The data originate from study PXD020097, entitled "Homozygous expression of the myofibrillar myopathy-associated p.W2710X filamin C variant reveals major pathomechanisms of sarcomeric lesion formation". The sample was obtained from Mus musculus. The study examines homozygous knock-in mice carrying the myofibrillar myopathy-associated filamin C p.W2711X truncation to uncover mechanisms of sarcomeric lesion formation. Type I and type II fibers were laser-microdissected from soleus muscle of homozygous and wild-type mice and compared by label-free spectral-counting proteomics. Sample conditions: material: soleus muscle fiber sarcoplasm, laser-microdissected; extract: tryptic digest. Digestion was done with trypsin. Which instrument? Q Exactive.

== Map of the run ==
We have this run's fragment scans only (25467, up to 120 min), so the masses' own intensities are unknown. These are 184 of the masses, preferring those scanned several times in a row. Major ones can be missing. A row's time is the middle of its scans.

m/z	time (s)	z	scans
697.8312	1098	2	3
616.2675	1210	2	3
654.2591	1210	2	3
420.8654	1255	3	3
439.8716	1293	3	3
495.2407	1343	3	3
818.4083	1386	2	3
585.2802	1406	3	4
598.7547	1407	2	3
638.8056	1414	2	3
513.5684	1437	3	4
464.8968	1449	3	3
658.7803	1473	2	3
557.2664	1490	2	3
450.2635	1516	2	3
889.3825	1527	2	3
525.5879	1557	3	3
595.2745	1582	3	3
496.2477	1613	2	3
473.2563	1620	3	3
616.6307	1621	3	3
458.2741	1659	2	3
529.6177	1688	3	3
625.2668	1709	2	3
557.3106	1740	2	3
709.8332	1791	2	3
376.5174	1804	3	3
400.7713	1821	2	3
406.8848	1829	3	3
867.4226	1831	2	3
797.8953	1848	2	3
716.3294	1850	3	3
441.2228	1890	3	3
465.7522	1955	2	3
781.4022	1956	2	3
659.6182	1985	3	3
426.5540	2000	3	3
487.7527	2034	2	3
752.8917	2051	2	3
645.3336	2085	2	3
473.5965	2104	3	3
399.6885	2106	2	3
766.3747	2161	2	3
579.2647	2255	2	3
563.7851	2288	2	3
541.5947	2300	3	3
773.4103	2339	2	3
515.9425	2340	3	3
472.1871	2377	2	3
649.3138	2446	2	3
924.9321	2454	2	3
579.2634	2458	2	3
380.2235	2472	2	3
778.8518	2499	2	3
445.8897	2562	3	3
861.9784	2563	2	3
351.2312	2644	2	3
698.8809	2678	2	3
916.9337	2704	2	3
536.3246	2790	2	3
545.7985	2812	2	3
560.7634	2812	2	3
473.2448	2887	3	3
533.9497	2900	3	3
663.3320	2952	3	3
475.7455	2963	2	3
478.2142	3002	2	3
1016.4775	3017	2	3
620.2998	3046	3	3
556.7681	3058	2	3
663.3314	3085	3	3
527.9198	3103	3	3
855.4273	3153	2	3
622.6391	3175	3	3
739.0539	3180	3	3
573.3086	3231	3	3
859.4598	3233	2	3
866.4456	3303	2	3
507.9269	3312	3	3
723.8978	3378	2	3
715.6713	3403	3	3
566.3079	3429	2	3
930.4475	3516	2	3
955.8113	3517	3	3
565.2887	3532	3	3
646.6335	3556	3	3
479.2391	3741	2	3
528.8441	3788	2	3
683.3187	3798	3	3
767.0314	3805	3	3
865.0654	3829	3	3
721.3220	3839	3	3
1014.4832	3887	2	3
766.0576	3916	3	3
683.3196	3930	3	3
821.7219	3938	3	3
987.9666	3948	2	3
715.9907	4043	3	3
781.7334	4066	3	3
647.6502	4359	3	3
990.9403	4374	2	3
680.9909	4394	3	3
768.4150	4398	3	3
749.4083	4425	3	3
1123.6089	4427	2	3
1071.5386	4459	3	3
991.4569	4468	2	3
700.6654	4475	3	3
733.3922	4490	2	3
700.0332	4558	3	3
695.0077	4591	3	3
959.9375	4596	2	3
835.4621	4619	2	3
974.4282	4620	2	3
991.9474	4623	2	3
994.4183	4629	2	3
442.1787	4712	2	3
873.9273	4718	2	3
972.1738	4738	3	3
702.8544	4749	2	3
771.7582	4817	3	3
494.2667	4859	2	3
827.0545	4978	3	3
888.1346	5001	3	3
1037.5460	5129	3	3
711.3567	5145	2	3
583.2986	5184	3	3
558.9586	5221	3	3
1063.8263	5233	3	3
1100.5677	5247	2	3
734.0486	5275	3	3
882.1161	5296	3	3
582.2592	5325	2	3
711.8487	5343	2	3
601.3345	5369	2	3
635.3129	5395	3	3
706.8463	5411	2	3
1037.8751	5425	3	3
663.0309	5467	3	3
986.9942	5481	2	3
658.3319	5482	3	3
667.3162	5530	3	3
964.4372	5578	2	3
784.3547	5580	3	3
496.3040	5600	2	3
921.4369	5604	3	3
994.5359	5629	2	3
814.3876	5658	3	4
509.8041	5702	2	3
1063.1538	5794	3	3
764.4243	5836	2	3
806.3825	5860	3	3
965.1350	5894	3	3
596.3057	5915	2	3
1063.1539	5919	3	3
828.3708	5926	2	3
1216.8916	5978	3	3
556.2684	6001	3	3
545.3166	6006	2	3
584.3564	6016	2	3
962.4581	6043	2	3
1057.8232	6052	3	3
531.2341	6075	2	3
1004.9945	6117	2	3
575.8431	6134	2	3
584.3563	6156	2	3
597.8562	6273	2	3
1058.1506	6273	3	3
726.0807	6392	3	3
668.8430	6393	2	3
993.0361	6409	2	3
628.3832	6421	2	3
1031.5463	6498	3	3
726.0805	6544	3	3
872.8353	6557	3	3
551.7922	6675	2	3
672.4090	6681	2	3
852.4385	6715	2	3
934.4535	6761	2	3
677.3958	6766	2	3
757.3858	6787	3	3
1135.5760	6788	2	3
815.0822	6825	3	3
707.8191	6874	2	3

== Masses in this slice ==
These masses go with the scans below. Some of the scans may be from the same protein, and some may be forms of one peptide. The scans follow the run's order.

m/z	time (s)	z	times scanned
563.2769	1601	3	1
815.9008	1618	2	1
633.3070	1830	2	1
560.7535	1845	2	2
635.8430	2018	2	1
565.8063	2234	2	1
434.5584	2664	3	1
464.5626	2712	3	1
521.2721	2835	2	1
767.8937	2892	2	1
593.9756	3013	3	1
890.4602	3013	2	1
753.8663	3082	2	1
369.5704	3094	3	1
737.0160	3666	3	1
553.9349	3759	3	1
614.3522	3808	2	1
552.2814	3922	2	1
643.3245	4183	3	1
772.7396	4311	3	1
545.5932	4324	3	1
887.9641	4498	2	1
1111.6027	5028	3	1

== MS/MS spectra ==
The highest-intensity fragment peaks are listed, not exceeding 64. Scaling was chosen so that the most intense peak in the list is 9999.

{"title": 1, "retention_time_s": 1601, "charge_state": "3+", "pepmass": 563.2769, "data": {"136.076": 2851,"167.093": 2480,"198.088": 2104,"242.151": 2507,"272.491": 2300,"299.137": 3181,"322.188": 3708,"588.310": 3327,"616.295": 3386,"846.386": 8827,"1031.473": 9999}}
Peak labels: 242.151 = b2 | 322.188 = y2 | 616.295 = y11(2+) | 846.386 = y7 | 1031.473 = y9
Proposed peptide: IQSQTVGQGSDAH(+57.02)FR, 35%; else IQSQTVGQGSD(+57.02)AHFR, 5%
The peaks do not settle the modification site.
Source protein: Titin (Ttn, A2ASS6), if the peptide is right

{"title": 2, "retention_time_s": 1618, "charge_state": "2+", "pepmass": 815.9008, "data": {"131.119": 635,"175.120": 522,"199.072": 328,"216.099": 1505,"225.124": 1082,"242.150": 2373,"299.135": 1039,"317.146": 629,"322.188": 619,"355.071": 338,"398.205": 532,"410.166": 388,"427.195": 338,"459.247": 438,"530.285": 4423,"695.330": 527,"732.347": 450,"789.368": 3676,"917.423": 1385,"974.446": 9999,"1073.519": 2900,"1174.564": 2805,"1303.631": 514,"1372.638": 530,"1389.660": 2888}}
Peak labels: 175.120 = y1 | 216.099 = int(QS) | 225.124 = b2-NH3 | 242.150 = b2 | 299.135 = int(SQT-H2O) | 317.146 = int(SQT) | 322.188 = y2 | 459.247 = y3 | 530.285 = y4 | 695.330 = y13(2+) | 732.347 = y6 | 789.368 = y7 | 917.423 = y8 | 974.446 = y9 | 1073.519 = y10 | 1174.564 = y11 | 1372.638 = y13-NH3 | 1389.660 = y13
Proposed peptide: IQSQTVGQGSDAHFR, 99%
Source protein: Titin (Ttn, A2ASS6)

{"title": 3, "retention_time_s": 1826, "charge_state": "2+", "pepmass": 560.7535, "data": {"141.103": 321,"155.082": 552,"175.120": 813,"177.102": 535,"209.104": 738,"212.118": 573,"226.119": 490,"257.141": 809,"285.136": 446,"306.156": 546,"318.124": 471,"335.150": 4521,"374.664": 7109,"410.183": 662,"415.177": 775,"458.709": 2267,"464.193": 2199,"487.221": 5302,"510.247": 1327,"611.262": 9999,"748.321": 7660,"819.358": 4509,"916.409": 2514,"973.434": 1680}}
Peak labels: 155.082 = int(GP) | 175.120 = y1 | 177.102 = a2 | 209.104 = int(AH) | 226.119 = int(GPA) | 257.141 = int(HF-CO) | 285.136 = int(HF) | 306.156 = int(PAH) | 318.124 = y2-NH3 | 335.150 = y2 | 374.664 = y5(2+) | 410.183 = y6(2+) | 458.709 = y7(2+) | 464.193 = y3 | 487.221 = y8(2+) | 510.247 = b5 | 611.262 = y4 | 748.321 = y5 | 819.358 = y6 | 916.409 = y7 | 973.434 = y8
Proposed peptide: FGPAHFEC(+57.02)R, 99%
Source protein: Titin (Ttn, A2ASS6)

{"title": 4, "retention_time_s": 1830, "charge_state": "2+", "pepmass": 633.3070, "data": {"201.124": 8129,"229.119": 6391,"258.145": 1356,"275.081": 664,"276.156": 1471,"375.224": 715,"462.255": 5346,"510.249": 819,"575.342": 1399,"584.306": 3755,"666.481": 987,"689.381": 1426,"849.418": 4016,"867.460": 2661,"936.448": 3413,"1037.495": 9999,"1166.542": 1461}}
Peak labels: 201.124 = a2 | 229.119 = b2 | 258.145 = y2-H2O | 275.081 = int(C(+57.02)N) | 276.156 = y2 | 375.224 = y3 | 462.255 = y4 | 510.249 = y9-H2O(2+) | 575.342 = y5 | 689.381 = y6 | 849.418 = y7 | 936.448 = y8 | 1037.495 = y9 | 1166.542 = y10
Proposed peptide: VETSC(+57.02)NLSVEK, 99%
Source protein: Titin (Ttn, A2ASS6)

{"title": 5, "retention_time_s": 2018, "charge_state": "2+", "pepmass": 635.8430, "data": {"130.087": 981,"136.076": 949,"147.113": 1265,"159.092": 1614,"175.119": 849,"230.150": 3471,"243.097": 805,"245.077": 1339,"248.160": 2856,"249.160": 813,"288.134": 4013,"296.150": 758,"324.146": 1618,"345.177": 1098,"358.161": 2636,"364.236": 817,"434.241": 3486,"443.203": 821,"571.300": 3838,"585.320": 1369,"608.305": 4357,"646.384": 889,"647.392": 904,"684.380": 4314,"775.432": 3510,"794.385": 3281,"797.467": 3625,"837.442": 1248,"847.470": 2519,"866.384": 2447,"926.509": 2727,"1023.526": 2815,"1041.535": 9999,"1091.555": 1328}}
Peak labels: 130.087 = y1-NH3 | 147.113 = y1 | 159.092 = imm W | 230.150 = b2 | 245.077 = int(DE) | 248.160 = y2 | 288.134 = int(WT) | 296.150 = int(HW-CO) | 324.146 = int(HW) | 345.177 = b3 | 358.161 = int(DEL) | 364.236 = int(LLH) | 434.241 = y3 | 571.300 = y4 | 585.320 = y9(2+) | 684.380 = y5 | 797.467 = y6 | 837.442 = b7 | 926.509 = y7 | 1023.526 = b8 | 1041.535 = y8
Proposed peptide: TKDELLHWTK, 99%
Source protein: Titin (Ttn, A2ASS6)

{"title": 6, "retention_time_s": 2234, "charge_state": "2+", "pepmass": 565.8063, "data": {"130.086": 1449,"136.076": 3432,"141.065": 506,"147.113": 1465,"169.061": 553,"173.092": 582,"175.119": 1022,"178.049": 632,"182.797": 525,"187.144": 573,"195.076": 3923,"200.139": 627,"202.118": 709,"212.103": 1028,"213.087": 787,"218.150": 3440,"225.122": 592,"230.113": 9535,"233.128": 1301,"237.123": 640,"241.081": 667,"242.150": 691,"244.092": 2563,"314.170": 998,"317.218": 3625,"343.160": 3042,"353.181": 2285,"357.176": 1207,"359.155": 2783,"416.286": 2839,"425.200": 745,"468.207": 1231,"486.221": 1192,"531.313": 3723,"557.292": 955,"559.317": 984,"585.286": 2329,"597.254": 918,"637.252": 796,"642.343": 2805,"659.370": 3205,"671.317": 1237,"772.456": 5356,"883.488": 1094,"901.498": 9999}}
Peak labels: 130.086 = y1-NH3 | 147.113 = y1 | 200.139 = y2-H2O | 202.118 = a2 | 212.103 = b2-H2O | 213.087 = b2-NH3 | 218.150 = y2 | 230.113 = b2 | 242.150 = int(LQ) | 244.092 = int(QD) | 314.170 = int(DVV) | 317.218 = y3 | 343.160 = int(QDV) | 357.176 = int(LQD) | 359.155 = b3 | 416.286 = y4 | 486.221 = int(ELQD) | 531.313 = y5 | 557.292 = precursor-NH3(2+) | 642.343 = y6-NH3 | 659.370 = y6 | 772.456 = y7 | 883.488 = y8-H2O | 901.498 = y8
Proposed peptide: TQELQDVVAK, 99%
Source protein: Titin (Ttn, A2ASS6)

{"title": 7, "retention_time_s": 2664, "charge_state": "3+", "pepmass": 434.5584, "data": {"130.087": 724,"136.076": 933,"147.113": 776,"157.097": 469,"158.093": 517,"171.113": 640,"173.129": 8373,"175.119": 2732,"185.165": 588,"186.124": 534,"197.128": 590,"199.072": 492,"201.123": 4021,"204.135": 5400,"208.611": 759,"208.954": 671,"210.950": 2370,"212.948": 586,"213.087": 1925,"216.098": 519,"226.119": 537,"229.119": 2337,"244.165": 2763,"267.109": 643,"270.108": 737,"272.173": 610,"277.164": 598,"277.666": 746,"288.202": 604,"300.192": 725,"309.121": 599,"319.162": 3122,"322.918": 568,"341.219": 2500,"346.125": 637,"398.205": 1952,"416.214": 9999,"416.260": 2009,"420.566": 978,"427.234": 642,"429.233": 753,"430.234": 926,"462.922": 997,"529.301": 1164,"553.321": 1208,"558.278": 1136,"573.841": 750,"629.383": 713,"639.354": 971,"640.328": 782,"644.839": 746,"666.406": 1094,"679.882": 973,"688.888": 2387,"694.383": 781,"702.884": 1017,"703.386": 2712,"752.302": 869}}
Peak labels: 130.087 = y1-NH3 | 147.113 = y1 | 173.129 = a2 | 186.124 = y2-H2O | 201.123 = b2 | 204.135 = y2 | 208.611 = y4(2+) | 213.087 = int(PD) | 216.098 = int(SQ) | 229.119 = int(VE) | 270.108 = int(PDG) | 300.192 = b3 | 319.162 = y3 | 346.125 = int(EES) | 398.205 = y4-H2O | 416.214 = y4 | 429.233 = b4 | 529.301 = y5 | 558.278 = b5 | 640.328 = y6-NH3
Proposed peptide: SLVEESQLPDGK, 99%
Source protein: Titin (Ttn, A2ASS6)

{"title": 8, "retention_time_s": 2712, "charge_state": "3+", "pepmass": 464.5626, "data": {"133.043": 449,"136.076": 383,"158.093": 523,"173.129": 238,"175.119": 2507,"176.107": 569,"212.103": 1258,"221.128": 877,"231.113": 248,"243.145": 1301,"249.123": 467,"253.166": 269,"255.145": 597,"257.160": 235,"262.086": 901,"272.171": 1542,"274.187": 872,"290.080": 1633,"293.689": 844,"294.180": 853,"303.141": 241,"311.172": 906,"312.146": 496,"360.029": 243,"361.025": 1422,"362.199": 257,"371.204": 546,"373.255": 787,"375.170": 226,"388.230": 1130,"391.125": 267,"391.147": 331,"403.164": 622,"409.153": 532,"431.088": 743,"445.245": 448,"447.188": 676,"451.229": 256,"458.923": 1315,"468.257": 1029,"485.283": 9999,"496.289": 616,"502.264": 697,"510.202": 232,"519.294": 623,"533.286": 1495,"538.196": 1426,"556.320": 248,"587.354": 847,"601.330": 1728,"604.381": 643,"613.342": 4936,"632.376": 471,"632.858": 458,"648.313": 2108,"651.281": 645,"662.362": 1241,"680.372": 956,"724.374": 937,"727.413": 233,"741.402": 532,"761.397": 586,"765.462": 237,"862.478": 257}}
Peak labels: 133.043 = imm C(cam) | 158.093 = y1-NH3 | 175.119 = y1 | 212.103 = int(PN) | 221.128 = a2 | 231.113 = b2-H2O | 243.145 = y4(2+) | 249.123 = b2 | 257.160 = y2-NH3 | 262.086 = int(TC(+57.02)) | 274.187 = y2 | 290.080 = int(C(+57.02)E) | 311.172 = int(PNV) | 371.204 = y7(2+) | 388.230 = y3 | 391.147 = b3-H2O | 403.164 = int(C(+57.02)EI) | 409.153 = b3 | 468.257 = y4-NH3 | 485.283 = y4 | 510.202 = a4 | 538.196 = b4 | 556.320 = y5 | 613.342 = y6 | 651.281 = b5 | 724.374 = y7-NH3 | 741.402 = y7
Proposed peptide: FTC(+57.02)EIQGAPNVR, 99%
Source protein: Titin (Ttn, A2ASS6)

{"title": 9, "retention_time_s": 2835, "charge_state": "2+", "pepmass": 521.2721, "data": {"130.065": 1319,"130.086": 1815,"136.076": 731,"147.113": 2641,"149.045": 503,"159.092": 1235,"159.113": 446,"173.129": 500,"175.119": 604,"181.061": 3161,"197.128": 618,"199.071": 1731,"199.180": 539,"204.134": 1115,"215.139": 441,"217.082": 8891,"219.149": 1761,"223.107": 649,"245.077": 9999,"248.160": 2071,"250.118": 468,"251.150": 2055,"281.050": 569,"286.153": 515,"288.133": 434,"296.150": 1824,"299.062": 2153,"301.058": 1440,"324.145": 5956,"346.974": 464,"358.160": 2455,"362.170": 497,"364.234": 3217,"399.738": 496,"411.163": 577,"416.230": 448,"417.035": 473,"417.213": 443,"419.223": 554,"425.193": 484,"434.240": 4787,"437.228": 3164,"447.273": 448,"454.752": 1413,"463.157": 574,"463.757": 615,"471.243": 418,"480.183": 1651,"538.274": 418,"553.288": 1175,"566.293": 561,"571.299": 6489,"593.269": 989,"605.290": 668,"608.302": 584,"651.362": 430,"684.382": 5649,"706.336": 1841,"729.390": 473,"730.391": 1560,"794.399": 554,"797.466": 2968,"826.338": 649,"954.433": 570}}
Against scan 5, this peptide measures about 229.14 Da lighter. Recurring here: that scan's y1, y2, y3, y4, y5 and y6. Shifted by that mass: that scan's b7 to 608.302 (b5 here).
Peak labels: 130.086 = y1-NH3 | 147.113 = y1 | 159.092 = imm W | 217.082 = a2 | 245.077 = b2 | 248.160 = y2 | 251.150 = int(LH) | 286.153 = y4(2+) | 288.133 = int(WT) | 296.150 = int(HW-CO) | 324.145 = int(HW) | 358.160 = b3 | 364.234 = int(LLH) | 416.230 = y3-H2O | 417.213 = y3-NH3 | 425.193 = int(HWT) | 434.240 = y3 | 437.228 = int(LHW) | 454.752 = y7-H2O(2+) | 463.757 = y7(2+) | 471.243 = b4 | 538.274 = int(LHWT) | 553.288 = y4-H2O | 571.299 = y4 | 608.302 = b5 | 684.382 = y5 | 797.466 = y6
Proposed peptide: DELLHWTK, 99%
Source protein: Titin (Ttn, A2ASS6)

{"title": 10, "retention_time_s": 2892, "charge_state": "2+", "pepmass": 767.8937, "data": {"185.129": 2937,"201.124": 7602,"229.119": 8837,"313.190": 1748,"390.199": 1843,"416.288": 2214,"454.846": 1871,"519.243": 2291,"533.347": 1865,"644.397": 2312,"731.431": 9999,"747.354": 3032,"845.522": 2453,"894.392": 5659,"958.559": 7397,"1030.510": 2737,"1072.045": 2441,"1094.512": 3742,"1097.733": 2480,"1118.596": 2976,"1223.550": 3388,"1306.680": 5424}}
Relative to scan 4, the neutral mass is about 269.17 Da heavier. Recurring here: that scan's b2. Shifted by that mass: that scan's y3 to 644.397 (y5 here), y4 to 731.431 (y6 here), y6 to 958.559 (y8 here), y7 to 1118.596 (y9 here), y9 to 1306.680 (y11 here).
Peak labels: 201.124 = a2 | 229.119 = b2 | 416.288 = y3 | 644.397 = y5 | 731.431 = y6 | 958.559 = y8 | 1118.596 = y9 | 1306.680 = y11
Proposed peptide: VETSC(+57.02)NLSVEK(+27.99)IK, 65%; else VETSC(+57.02)NLSVEKIK(+27.99), 20%
The peaks do not settle the modification site.
Source protein: Titin (Ttn, A2ASS6)

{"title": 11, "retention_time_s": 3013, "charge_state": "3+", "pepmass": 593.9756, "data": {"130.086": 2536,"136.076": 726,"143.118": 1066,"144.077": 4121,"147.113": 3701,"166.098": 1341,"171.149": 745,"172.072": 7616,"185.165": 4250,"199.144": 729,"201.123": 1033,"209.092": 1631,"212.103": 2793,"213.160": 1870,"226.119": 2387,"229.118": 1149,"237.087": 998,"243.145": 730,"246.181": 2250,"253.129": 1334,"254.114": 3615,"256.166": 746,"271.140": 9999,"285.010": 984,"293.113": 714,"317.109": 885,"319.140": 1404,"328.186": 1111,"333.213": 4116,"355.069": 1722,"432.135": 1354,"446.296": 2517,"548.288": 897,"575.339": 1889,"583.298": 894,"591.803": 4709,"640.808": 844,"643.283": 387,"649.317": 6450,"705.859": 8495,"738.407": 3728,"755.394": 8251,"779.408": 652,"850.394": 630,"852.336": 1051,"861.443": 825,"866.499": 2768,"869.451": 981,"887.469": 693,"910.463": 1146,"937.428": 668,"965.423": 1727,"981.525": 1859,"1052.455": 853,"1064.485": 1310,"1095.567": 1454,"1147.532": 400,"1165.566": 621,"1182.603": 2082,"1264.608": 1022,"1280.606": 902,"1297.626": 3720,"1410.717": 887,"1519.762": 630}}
Peak labels: 130.086 = y1-NH3 | 136.076 = imm Y | 144.077 = a2 | 147.113 = y1 | 171.149 = int(VV-CO) | 172.072 = b2 | 185.165 = int(VL-CO) | 199.144 = int(VV) | 201.123 = int(IS) | 213.160 = int(VL) | 229.118 = int(LD) | 243.145 = a3 | 246.181 = y2 | 253.129 = b3-H2O | 254.114 = b3-NH3 | 256.166 = int(GVV) | 271.140 = b3 | 293.113 = int(YE) | 317.109 = int(DSN) | 328.186 = int(VLD) | 333.213 = y3 | 432.135 = int(DSND) | 446.296 = y4 | 548.288 = y9(2+) | 575.339 = y5 | 591.803 = y10(2+) | 640.808 = y11-NH3(2+) | 649.317 = y11(2+) | 705.859 = y12(2+) | 738.407 = y6 | 755.394 = y13(2+) | 866.499 = y7 | 981.525 = y8 | 1095.567 = y9 | 1165.566 = y10-NH3 | 1182.603 = y10 | 1280.606 = y11-NH3 | 1297.626 = y11 | 1410.717 = y12
Proposed peptide: NGVVLDSNDKYEISVK, 99%
Source protein: Titin (Ttn, A2ASS6)

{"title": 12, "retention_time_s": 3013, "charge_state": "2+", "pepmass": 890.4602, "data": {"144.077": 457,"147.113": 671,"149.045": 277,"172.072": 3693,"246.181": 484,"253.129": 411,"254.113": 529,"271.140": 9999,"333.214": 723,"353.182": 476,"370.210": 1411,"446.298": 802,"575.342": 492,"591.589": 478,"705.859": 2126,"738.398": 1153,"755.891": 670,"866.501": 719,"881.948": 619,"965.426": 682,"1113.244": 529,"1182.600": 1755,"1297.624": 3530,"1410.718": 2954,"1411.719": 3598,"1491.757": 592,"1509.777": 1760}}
The same neutral mass as scan 11, in a different charge state and at about the same time. Shared peaks include scan 11's y4, y5, y6, y7, y10, y11, y12 and y12(2+).
Peak labels: 144.077 = a2 | 147.113 = y1 | 172.072 = b2 | 246.181 = y2 | 253.129 = b3-H2O | 254.113 = b3-NH3 | 271.140 = b3 | 333.214 = y3 | 353.182 = b4-NH3 | 370.210 = b4 | 446.298 = y4 | 575.342 = y5 | 705.859 = y12(2+) | 738.398 = y6 | 866.501 = y7 | 881.948 = precursor-NH3(2+) | 1182.600 = y10 | 1297.624 = y11 | 1410.718 = y12 | 1411.719 = y12 isotope | 1491.757 = y13-H2O | 1509.777 = y13
Proposed peptide: NGVVLDSNDKYEISVK, 99%
Source protein: Titin (Ttn, A2ASS6)

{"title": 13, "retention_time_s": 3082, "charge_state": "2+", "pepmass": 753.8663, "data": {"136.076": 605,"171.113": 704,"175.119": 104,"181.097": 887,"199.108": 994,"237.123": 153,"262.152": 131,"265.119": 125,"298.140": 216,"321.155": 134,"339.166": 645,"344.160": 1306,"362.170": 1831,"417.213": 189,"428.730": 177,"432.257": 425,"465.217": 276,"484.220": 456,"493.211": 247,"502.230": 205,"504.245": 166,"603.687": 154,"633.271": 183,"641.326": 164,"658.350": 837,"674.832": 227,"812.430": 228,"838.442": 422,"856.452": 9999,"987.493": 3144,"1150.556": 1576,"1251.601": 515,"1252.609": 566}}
Peak labels: 136.076 = imm Y | 171.113 = int(AV) | 175.119 = y1 | 181.097 = int(PT-H2O) | 199.108 = int(PT) | 237.123 = int(TY-CO) | 262.152 = y2 | 265.119 = int(TY) | 298.140 = int(PEA) | 339.166 = b4-H2O | 344.160 = int(PTY-H2O) | 362.170 = int(PTY) | 428.730 = y8(2+) | 432.257 = y4 | 493.211 = int(PTYM) | 502.230 = b5-H2O | 633.271 = b6-H2O | 641.326 = y6-NH3 | 658.350 = y6 | 674.832 = y12(2+) | 838.442 = y8-H2O | 856.452 = y8 | 987.493 = y9 | 1150.556 = y10 | 1251.601 = y11 | 1252.609 = y11 isotope
Proposed peptide: SAPTYMPTPEAVSR, 99%
Source protein: Titin (Ttn, A2ASS6)

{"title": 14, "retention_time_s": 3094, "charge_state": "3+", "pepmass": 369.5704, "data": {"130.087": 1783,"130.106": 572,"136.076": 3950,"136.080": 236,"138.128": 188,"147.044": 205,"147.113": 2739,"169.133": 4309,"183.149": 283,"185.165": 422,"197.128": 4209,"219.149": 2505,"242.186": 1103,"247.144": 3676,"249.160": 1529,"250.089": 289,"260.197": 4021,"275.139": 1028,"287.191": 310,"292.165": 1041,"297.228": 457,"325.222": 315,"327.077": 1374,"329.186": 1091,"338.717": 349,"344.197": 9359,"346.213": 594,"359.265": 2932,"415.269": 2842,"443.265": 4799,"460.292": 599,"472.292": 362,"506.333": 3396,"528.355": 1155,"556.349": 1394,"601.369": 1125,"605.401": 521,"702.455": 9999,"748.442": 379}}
Peak labels: 130.087 = y1-NH3 | 136.076 = imm Y | 147.113 = y1 | 169.133 = int(PV-CO) | 197.128 = int(PV) | 219.149 = int(VF-CO) | 242.186 = y2-H2O | 247.144 = int(VF) | 249.160 = a2 | 260.197 = y2 | 292.165 = int(YK) | 325.222 = int(KPV) | 344.197 = int(PVF) | 346.213 = int(VFV) | 359.265 = y3 | 443.265 = int(PVFV) | 472.292 = int(KPVF) | 506.333 = y4 | 556.349 = int(PVFVL) | 601.369 = b5 | 605.401 = y5 | 702.455 = y6 | 748.442 = b6
Proposed peptide: LYKPVFVLK, 99%
Source protein: Titin (Ttn, A2ASS6)

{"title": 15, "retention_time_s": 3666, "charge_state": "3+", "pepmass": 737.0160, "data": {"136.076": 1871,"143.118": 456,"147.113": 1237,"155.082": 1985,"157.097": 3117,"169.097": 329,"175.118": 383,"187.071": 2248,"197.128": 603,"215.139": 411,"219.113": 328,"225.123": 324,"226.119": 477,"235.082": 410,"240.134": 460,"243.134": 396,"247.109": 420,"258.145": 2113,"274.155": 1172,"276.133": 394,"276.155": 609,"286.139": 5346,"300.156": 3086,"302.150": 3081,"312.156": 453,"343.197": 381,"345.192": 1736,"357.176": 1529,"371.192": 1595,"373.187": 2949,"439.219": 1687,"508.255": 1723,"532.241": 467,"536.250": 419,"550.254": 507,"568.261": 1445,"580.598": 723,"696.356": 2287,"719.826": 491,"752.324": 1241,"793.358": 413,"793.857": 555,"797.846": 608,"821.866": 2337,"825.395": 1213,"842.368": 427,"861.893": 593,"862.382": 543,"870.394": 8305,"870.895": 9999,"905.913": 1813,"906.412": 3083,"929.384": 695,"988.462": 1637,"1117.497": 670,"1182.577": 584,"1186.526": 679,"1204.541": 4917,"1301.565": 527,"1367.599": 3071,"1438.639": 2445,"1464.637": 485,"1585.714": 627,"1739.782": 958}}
Peak labels: 136.076 = imm Y | 147.113 = y1 | 155.082 = int(PG) | 157.097 = b2 | 169.097 = int(AP) | 187.071 = int(GE) | 215.139 = int(EI-CO) | 219.113 = int(FA) | 225.123 = int(EI-H2O) | 226.119 = int(APG) | 243.134 = int(EI) | 258.145 = a3 | 276.133 = int(GFA) | 276.155 = y2 | 286.139 = b3 | 300.156 = int(GEI) | 302.150 = int(PGF) | 371.192 = int(GEIA) | 373.187 = int(APGF) | 439.219 = y3 | 536.250 = int(PGFAY) | 550.254 = y4-H2O | 568.261 = y4 | 696.356 = y5 | 719.826 = y11(2+) | 793.358 = y12(2+) | 793.857 = y12(2+) isotope | 821.866 = y13(2+) | 825.395 = y6 | 870.394 = y14(2+) | 870.895 = y14(2+) isotope | 905.913 = y15(2+) | 906.412 = y15(2+) isotope | 988.462 = y7 | 1117.497 = y8 | 1186.526 = y9-H2O | 1204.541 = y9 | 1367.599 = y10 | 1438.639 = y11 | 1585.714 = y12 | 1739.782 = y14
Proposed peptide: VGEIAPGFAYSEYEKEYEK, 99%
Source protein: Titin (Ttn, A2ASS6)

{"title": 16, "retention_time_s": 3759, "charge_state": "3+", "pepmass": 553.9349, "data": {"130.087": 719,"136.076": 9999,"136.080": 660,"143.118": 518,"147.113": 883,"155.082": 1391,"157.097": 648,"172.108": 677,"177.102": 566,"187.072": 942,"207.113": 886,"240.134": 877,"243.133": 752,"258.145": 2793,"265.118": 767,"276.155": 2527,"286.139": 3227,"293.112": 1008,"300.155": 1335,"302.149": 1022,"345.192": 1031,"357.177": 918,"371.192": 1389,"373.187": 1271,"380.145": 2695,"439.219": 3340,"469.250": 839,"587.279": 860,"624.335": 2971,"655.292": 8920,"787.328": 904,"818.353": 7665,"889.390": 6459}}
Compared with scan 15, the neutral mass is about 549.24 Da lighter. The peaks in common include that scan's b2, b3, y1, y2 and y3. Shifted by that mass: that scan's y9 to 655.292 (y5 here), y10 to 818.353 (y6 here), y11 to 889.390 (y7 here).
Peak labels: 130.087 = y1-NH3 | 136.076 = imm Y | 147.113 = y1 | 155.082 = int(PG) | 157.097 = b2 | 187.072 = int(GE) | 243.133 = int(EI) | 258.145 = a3 | 265.118 = int(EY-CO) | 276.155 = y2 | 286.139 = b3 | 293.112 = int(EY) | 300.155 = int(GEI) | 302.149 = int(PGF) | 371.192 = int(GEIA) | 373.187 = int(APGF) | 380.145 = int(YSE) | 439.219 = y3 | 624.335 = b7 | 655.292 = y5 | 818.353 = y6 | 889.390 = y7
Proposed peptide: VGEIAPGFAYSEYEK, 99%
Source protein: Titin (Ttn, A2ASS6)

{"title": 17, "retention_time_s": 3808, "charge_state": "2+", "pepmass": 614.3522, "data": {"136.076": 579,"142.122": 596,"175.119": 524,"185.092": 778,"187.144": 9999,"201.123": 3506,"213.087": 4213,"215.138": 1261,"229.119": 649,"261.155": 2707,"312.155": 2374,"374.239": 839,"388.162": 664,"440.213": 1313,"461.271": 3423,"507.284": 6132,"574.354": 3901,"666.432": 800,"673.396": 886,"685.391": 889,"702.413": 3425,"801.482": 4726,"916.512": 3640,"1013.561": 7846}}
Peak labels: 185.092 = int(PD-CO) | 187.144 = a2 | 201.123 = int(IS) | 213.087 = int(PD) | 215.138 = b2 | 261.155 = y3 | 312.155 = int(PDV) | 374.239 = y4 | 440.213 = int(PDVQ) | 461.271 = y5 | 507.284 = y10(2+) | 574.354 = y6 | 685.391 = y7-NH3 | 702.413 = y7 | 801.482 = y8 | 916.512 = y9 | 1013.561 = y10
Proposed peptide: TIPDVQISLGGK, 99%
Source protein: Titin (Ttn, A2ASS6)

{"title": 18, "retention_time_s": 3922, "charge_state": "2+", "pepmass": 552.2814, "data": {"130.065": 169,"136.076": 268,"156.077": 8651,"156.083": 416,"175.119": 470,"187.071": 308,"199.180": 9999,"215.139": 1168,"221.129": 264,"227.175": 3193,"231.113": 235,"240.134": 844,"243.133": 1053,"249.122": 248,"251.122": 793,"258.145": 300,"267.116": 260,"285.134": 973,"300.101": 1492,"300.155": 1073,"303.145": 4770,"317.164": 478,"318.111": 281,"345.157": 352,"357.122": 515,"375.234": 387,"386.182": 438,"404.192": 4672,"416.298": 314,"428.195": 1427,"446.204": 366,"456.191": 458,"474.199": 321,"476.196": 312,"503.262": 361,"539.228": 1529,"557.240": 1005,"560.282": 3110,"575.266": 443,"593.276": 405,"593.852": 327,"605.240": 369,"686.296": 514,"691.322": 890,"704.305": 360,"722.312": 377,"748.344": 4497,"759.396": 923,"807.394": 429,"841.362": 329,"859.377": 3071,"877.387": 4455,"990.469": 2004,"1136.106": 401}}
Peak labels: 156.077 = y1 | 187.071 = int(EG) | 199.180 = a2 | 215.139 = int(LE-CO) | 221.129 = int(TF-CO) | 227.175 = b2 | 231.113 = int(TF-H2O) | 240.134 = int(GVT-H2O) | 243.133 = int(LE) | 249.122 = int(TF) | 258.145 = int(GVT) | 285.134 = y2-H2O | 300.101 = int(EGM-H2O) | 300.155 = int(LEG) | 303.145 = y2 | 318.111 = int(EGM) | 345.157 = int(GMGV) | 386.182 = y3-H2O | 404.192 = y3 | 503.262 = y4 | 560.282 = y5 | 691.322 = y6 | 748.344 = y7 | 859.377 = y8-H2O | 877.387 = y8 | 990.469 = y9
Proposed peptide: ILEGMGVTFH, 99%
Source protein: Titin (Ttn, A2ASS6)

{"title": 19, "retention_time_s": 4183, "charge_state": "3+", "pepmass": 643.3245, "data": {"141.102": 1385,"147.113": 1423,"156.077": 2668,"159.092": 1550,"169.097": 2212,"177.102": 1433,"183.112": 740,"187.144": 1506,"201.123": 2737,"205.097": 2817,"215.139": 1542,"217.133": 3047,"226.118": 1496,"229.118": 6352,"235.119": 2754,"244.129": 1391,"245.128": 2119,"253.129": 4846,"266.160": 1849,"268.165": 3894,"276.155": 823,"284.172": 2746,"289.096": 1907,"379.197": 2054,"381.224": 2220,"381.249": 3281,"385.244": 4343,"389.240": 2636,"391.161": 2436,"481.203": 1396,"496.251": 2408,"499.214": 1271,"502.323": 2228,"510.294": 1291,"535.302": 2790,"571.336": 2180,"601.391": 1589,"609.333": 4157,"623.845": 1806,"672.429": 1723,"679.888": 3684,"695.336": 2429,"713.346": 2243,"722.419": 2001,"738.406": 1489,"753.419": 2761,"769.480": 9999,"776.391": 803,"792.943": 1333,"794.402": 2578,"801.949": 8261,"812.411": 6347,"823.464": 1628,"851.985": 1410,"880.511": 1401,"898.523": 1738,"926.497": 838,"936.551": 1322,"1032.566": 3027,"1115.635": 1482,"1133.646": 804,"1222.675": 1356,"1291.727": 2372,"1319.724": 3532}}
Peak labels: 156.077 = y1 | 177.102 = a2 | 205.097 = b2 | 235.119 = y2-H2O | 253.129 = y2 | 381.224 = y3 | 391.161 = b4 | 496.251 = y4 | 609.333 = y5 | 623.845 = y11-H2O(2+) | 722.419 = y6 | 823.464 = y7 | 936.551 = y8
Proposed peptide: FGADIC(+57.02)QAELTIIDKPH, 99%
Source protein: Titin (Ttn, A2ASS6)

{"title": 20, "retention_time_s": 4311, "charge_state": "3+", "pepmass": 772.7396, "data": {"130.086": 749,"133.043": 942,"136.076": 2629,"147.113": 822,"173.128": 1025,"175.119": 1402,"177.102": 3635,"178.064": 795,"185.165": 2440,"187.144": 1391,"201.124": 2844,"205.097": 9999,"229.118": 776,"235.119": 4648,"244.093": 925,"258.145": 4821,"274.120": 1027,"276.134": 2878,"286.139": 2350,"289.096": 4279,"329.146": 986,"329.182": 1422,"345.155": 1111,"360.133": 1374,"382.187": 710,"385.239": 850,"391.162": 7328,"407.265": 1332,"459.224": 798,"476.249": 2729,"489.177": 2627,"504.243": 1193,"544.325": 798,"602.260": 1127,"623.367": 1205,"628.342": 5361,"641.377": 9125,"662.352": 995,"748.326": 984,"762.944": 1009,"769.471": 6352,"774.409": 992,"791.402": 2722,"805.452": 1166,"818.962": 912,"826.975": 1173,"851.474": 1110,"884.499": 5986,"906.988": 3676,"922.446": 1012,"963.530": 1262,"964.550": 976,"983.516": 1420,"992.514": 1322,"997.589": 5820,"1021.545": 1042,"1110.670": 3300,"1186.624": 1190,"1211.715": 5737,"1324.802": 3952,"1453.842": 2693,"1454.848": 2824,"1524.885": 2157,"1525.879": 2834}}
Relative to scan 19, the neutral mass is about 388.25 Da heavier. Recurring here: that scan's b2 and b4. Moved by the same mass: scan 19's y1 to 544.325 (y4 here), y2 to 641.377 (y5 here), y3 to 769.471 (y6 here), y4 to 884.499 (y7 here), y5 to 997.589 (y8 here).
Peak labels: 130.086 = y1-NH3 | 133.043 = imm C(cam) | 147.113 = y1 | 177.102 = a2 | 201.124 = int(DI-CO) | 205.097 = b2 | 229.118 = int(DI) | 235.119 = int(PH) | 244.093 = int(GAD) | 274.120 = int(IC(+57.02)) | 276.134 = b3 | 289.096 = int(C(+57.02)Q) | 329.146 = int(QAE) | 360.133 = int(C(+57.02)QA) | 382.187 = int(PHF) | 385.239 = y6(2+) | 391.162 = b4 | 407.265 = y3 | 476.249 = a5 | 489.177 = int(C(+57.02)QAE) | 504.243 = b5 | 544.325 = y4 | 641.377 = y5 | 762.944 = y13(2+) | 769.471 = y6 | 826.975 = y14(2+) | 884.499 = y7 | 906.988 = y15(2+) | 963.530 = y16(2+) | 997.589 = y8 | 1110.670 = y9 | 1211.715 = y10 | 1324.802 = y11 | 1453.842 = y12 | 1454.848 = y12 isotope | 1524.885 = y13 | 1525.879 = y13 isotope
Proposed peptide: FGADIC(+57.02)QAELTIIDKPHFIK, 99%
Source protein: Titin (Ttn, A2ASS6)

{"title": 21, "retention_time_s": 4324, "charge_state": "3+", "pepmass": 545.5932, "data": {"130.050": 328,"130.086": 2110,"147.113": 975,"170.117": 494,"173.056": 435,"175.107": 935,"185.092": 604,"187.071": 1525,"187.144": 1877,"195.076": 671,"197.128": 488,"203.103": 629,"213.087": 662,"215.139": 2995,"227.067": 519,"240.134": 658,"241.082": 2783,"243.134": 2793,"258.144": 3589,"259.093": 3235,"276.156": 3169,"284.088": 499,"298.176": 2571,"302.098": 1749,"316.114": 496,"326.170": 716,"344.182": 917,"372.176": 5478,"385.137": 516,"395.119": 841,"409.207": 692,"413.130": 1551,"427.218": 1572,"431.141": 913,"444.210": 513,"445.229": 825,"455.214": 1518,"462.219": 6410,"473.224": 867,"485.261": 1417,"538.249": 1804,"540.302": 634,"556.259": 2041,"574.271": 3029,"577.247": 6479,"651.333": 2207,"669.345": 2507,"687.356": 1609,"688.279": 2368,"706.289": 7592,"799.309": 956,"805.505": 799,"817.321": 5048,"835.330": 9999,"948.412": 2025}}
Peak labels: 130.086 = y1-NH3 | 147.113 = y1 | 173.056 = int(DG) | 175.107 = a2 | 185.092 = b2-H2O | 187.071 = int(GE) | 187.144 = int(TL-CO) | 197.128 = int(TL-H2O) | 203.103 = b2 | 215.139 = int(TL) | 241.082 = int(EE-H2O) | 243.134 = int(LE) | 258.144 = y2-H2O | 259.093 = int(EE) | 276.156 = y2 | 284.088 = int(EDG-H2O) | 298.176 = b3-H2O | 302.098 = int(EDG) | 316.114 = int(GEE) | 326.170 = int(TLE-H2O) | 344.182 = int(TLE) | 372.176 = int(LEE) | 427.218 = b4-H2O | 431.141 = int(EEDG) | 444.210 = y4-H2O | 445.229 = b4 | 462.219 = y4 | 473.224 = int(TLEE) | 485.261 = int(LEEL) | 556.259 = b5-H2O | 574.271 = b5 | 577.247 = y5 | 669.345 = b6-H2O | 687.356 = b6 | 688.279 = y6-H2O | 706.289 = y6 | 817.321 = y7-H2O | 835.330 = y7 | 948.412 = y8
Proposed peptide: TTLEELLEEDGEEK, 99%
Source protein: Titin (Ttn, A2ASS6)

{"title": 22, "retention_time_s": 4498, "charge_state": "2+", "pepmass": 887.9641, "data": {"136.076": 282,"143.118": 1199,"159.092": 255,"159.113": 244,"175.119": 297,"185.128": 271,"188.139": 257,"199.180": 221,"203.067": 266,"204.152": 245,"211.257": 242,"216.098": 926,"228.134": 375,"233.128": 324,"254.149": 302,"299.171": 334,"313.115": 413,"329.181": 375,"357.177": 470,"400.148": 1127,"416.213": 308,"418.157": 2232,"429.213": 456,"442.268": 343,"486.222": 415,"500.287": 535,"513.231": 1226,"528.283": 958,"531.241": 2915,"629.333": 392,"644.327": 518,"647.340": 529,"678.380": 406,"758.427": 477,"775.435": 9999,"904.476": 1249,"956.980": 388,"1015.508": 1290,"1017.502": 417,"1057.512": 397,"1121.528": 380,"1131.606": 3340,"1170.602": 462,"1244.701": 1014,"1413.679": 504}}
Peak labels: 185.128 = int(AL) | 203.067 = b2 | 216.098 = int(SGA) | 228.134 = int(VQ) | 329.181 = int(SGAL) | 357.177 = int(VQE) | 400.148 = b5-H2O | 418.157 = b5 | 429.213 = int(PPSF) | 513.231 = b6-H2O | 528.283 = int(PPSFV) | 531.241 = b6 | 629.333 = int(PPSFVT) | 644.327 = b7 | 678.380 = y6 | 775.435 = y7 | 904.476 = y8 | 1015.508 = y9-NH3 | 1131.606 = y10 | 1244.701 = y11
Proposed peptide: DSSGALIVQEPPSFVTK, 90%
Source protein: Titin (Ttn, A2ASS6)

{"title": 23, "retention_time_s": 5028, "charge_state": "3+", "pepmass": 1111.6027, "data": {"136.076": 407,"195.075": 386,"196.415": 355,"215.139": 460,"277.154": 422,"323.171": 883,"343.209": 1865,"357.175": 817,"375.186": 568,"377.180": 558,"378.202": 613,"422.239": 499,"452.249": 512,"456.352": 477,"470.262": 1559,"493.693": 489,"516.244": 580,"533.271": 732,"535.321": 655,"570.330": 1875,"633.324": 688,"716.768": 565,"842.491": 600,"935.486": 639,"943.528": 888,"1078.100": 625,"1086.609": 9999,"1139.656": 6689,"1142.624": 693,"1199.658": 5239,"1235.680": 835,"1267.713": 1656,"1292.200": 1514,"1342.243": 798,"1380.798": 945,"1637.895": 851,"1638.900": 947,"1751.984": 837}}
Peak labels: 136.076 = imm Y | 215.139 = int(TL) | 277.154 = int(LY) | 323.171 = int(PPQ) | 343.209 = y3 | 357.175 = b4-H2O | 375.186 = b4 | 377.180 = int(YVN) | 378.202 = int(TLY) | 422.239 = int(PPQV) | 470.262 = b5-H2O | 535.321 = int(PPQVL) | 570.330 = y11(2+) | 633.324 = b6-H2O | 842.491 = y8 | 935.486 = b9 | 943.528 = y9 | 1078.100 = y20-NH3(2+) | 1086.609 = y20(2+) | 1139.656 = y11 | 1142.624 = y21-NH3(2+) | 1199.658 = y22(2+) | 1267.713 = y12 | 1292.200 = y24(2+) | 1380.798 = y13 | 1637.895 = y15 | 1638.900 = y15 isotope
Proposed peptide: SSVTLYVNAPEPPQVLQELQPVTVQSGKPAR, 90%
Source protein: Titin (Ttn, A2ASS6)

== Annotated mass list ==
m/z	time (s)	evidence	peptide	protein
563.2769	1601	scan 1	IQSQTVGQGSDAH(+57.02)FR (only a guess)	Ttn, if the peptide is right
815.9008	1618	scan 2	IQSQTVGQGSDAHFR	Ttn
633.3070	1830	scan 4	VETSC(+57.02)NLSVEK	Ttn
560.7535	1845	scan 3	FGPAHFEC(+57.02)R	Ttn
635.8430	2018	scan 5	TKDELLHWTK	Ttn
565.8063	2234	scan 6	TQELQDVVAK	Ttn
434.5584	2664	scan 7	SLVEESQLPDGK	Ttn
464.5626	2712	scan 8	FTC(+57.02)EIQGAPNVR	Ttn
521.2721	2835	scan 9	DELLHWTK	Ttn
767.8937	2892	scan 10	VETSC(+57.02)NLSVEK(+27.99)IK (site uncertain)	Ttn
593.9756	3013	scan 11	NGVVLDSNDKYEISVK	Ttn
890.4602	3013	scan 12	NGVVLDSNDKYEISVK	Ttn
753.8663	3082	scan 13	SAPTYMPTPEAVSR	Ttn
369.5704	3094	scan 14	LYKPVFVLK	Ttn
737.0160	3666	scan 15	VGEIAPGFAYSEYEKEYEK	Ttn
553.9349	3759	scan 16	VGEIAPGFAYSEYEK	Ttn
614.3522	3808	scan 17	TIPDVQISLGGK	Ttn
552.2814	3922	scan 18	ILEGMGVTFH	Ttn
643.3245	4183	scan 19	FGADIC(+57.02)QAELTIIDKPH	Ttn
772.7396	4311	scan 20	FGADIC(+57.02)QAELTIIDKPHFIK	Ttn
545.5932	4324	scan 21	TTLEELLEEDGEEK	Ttn
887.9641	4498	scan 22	DSSGALIVQEPPSFVTK	Ttn
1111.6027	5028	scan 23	SSVTLYVNAPEPPQVLQELQPVTVQSGKPAR	Ttn

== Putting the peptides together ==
- Scans 2, 3, 4, 5, 6, 7, 8, 9, 10, 11, 12, 13, 14, 15, 16, 17, 18, 19, 20, 21, 22 and 23: 21 peptides of Titin (Ttn, A2ASS6). These scans cover residues 1204-1222, 1267-1280, 1304-1313, 1390-1403, 1460-1468, 1723-1731, 1805-1816, 2040-2049, 2090-2104, 2183-2192, 2528-2540, 2749-2764, 3233-3263, 4363-4374, 4517-4536, 4870-4881 and 5083-5099 of its 35213 residues. Scan 1 may belong here too.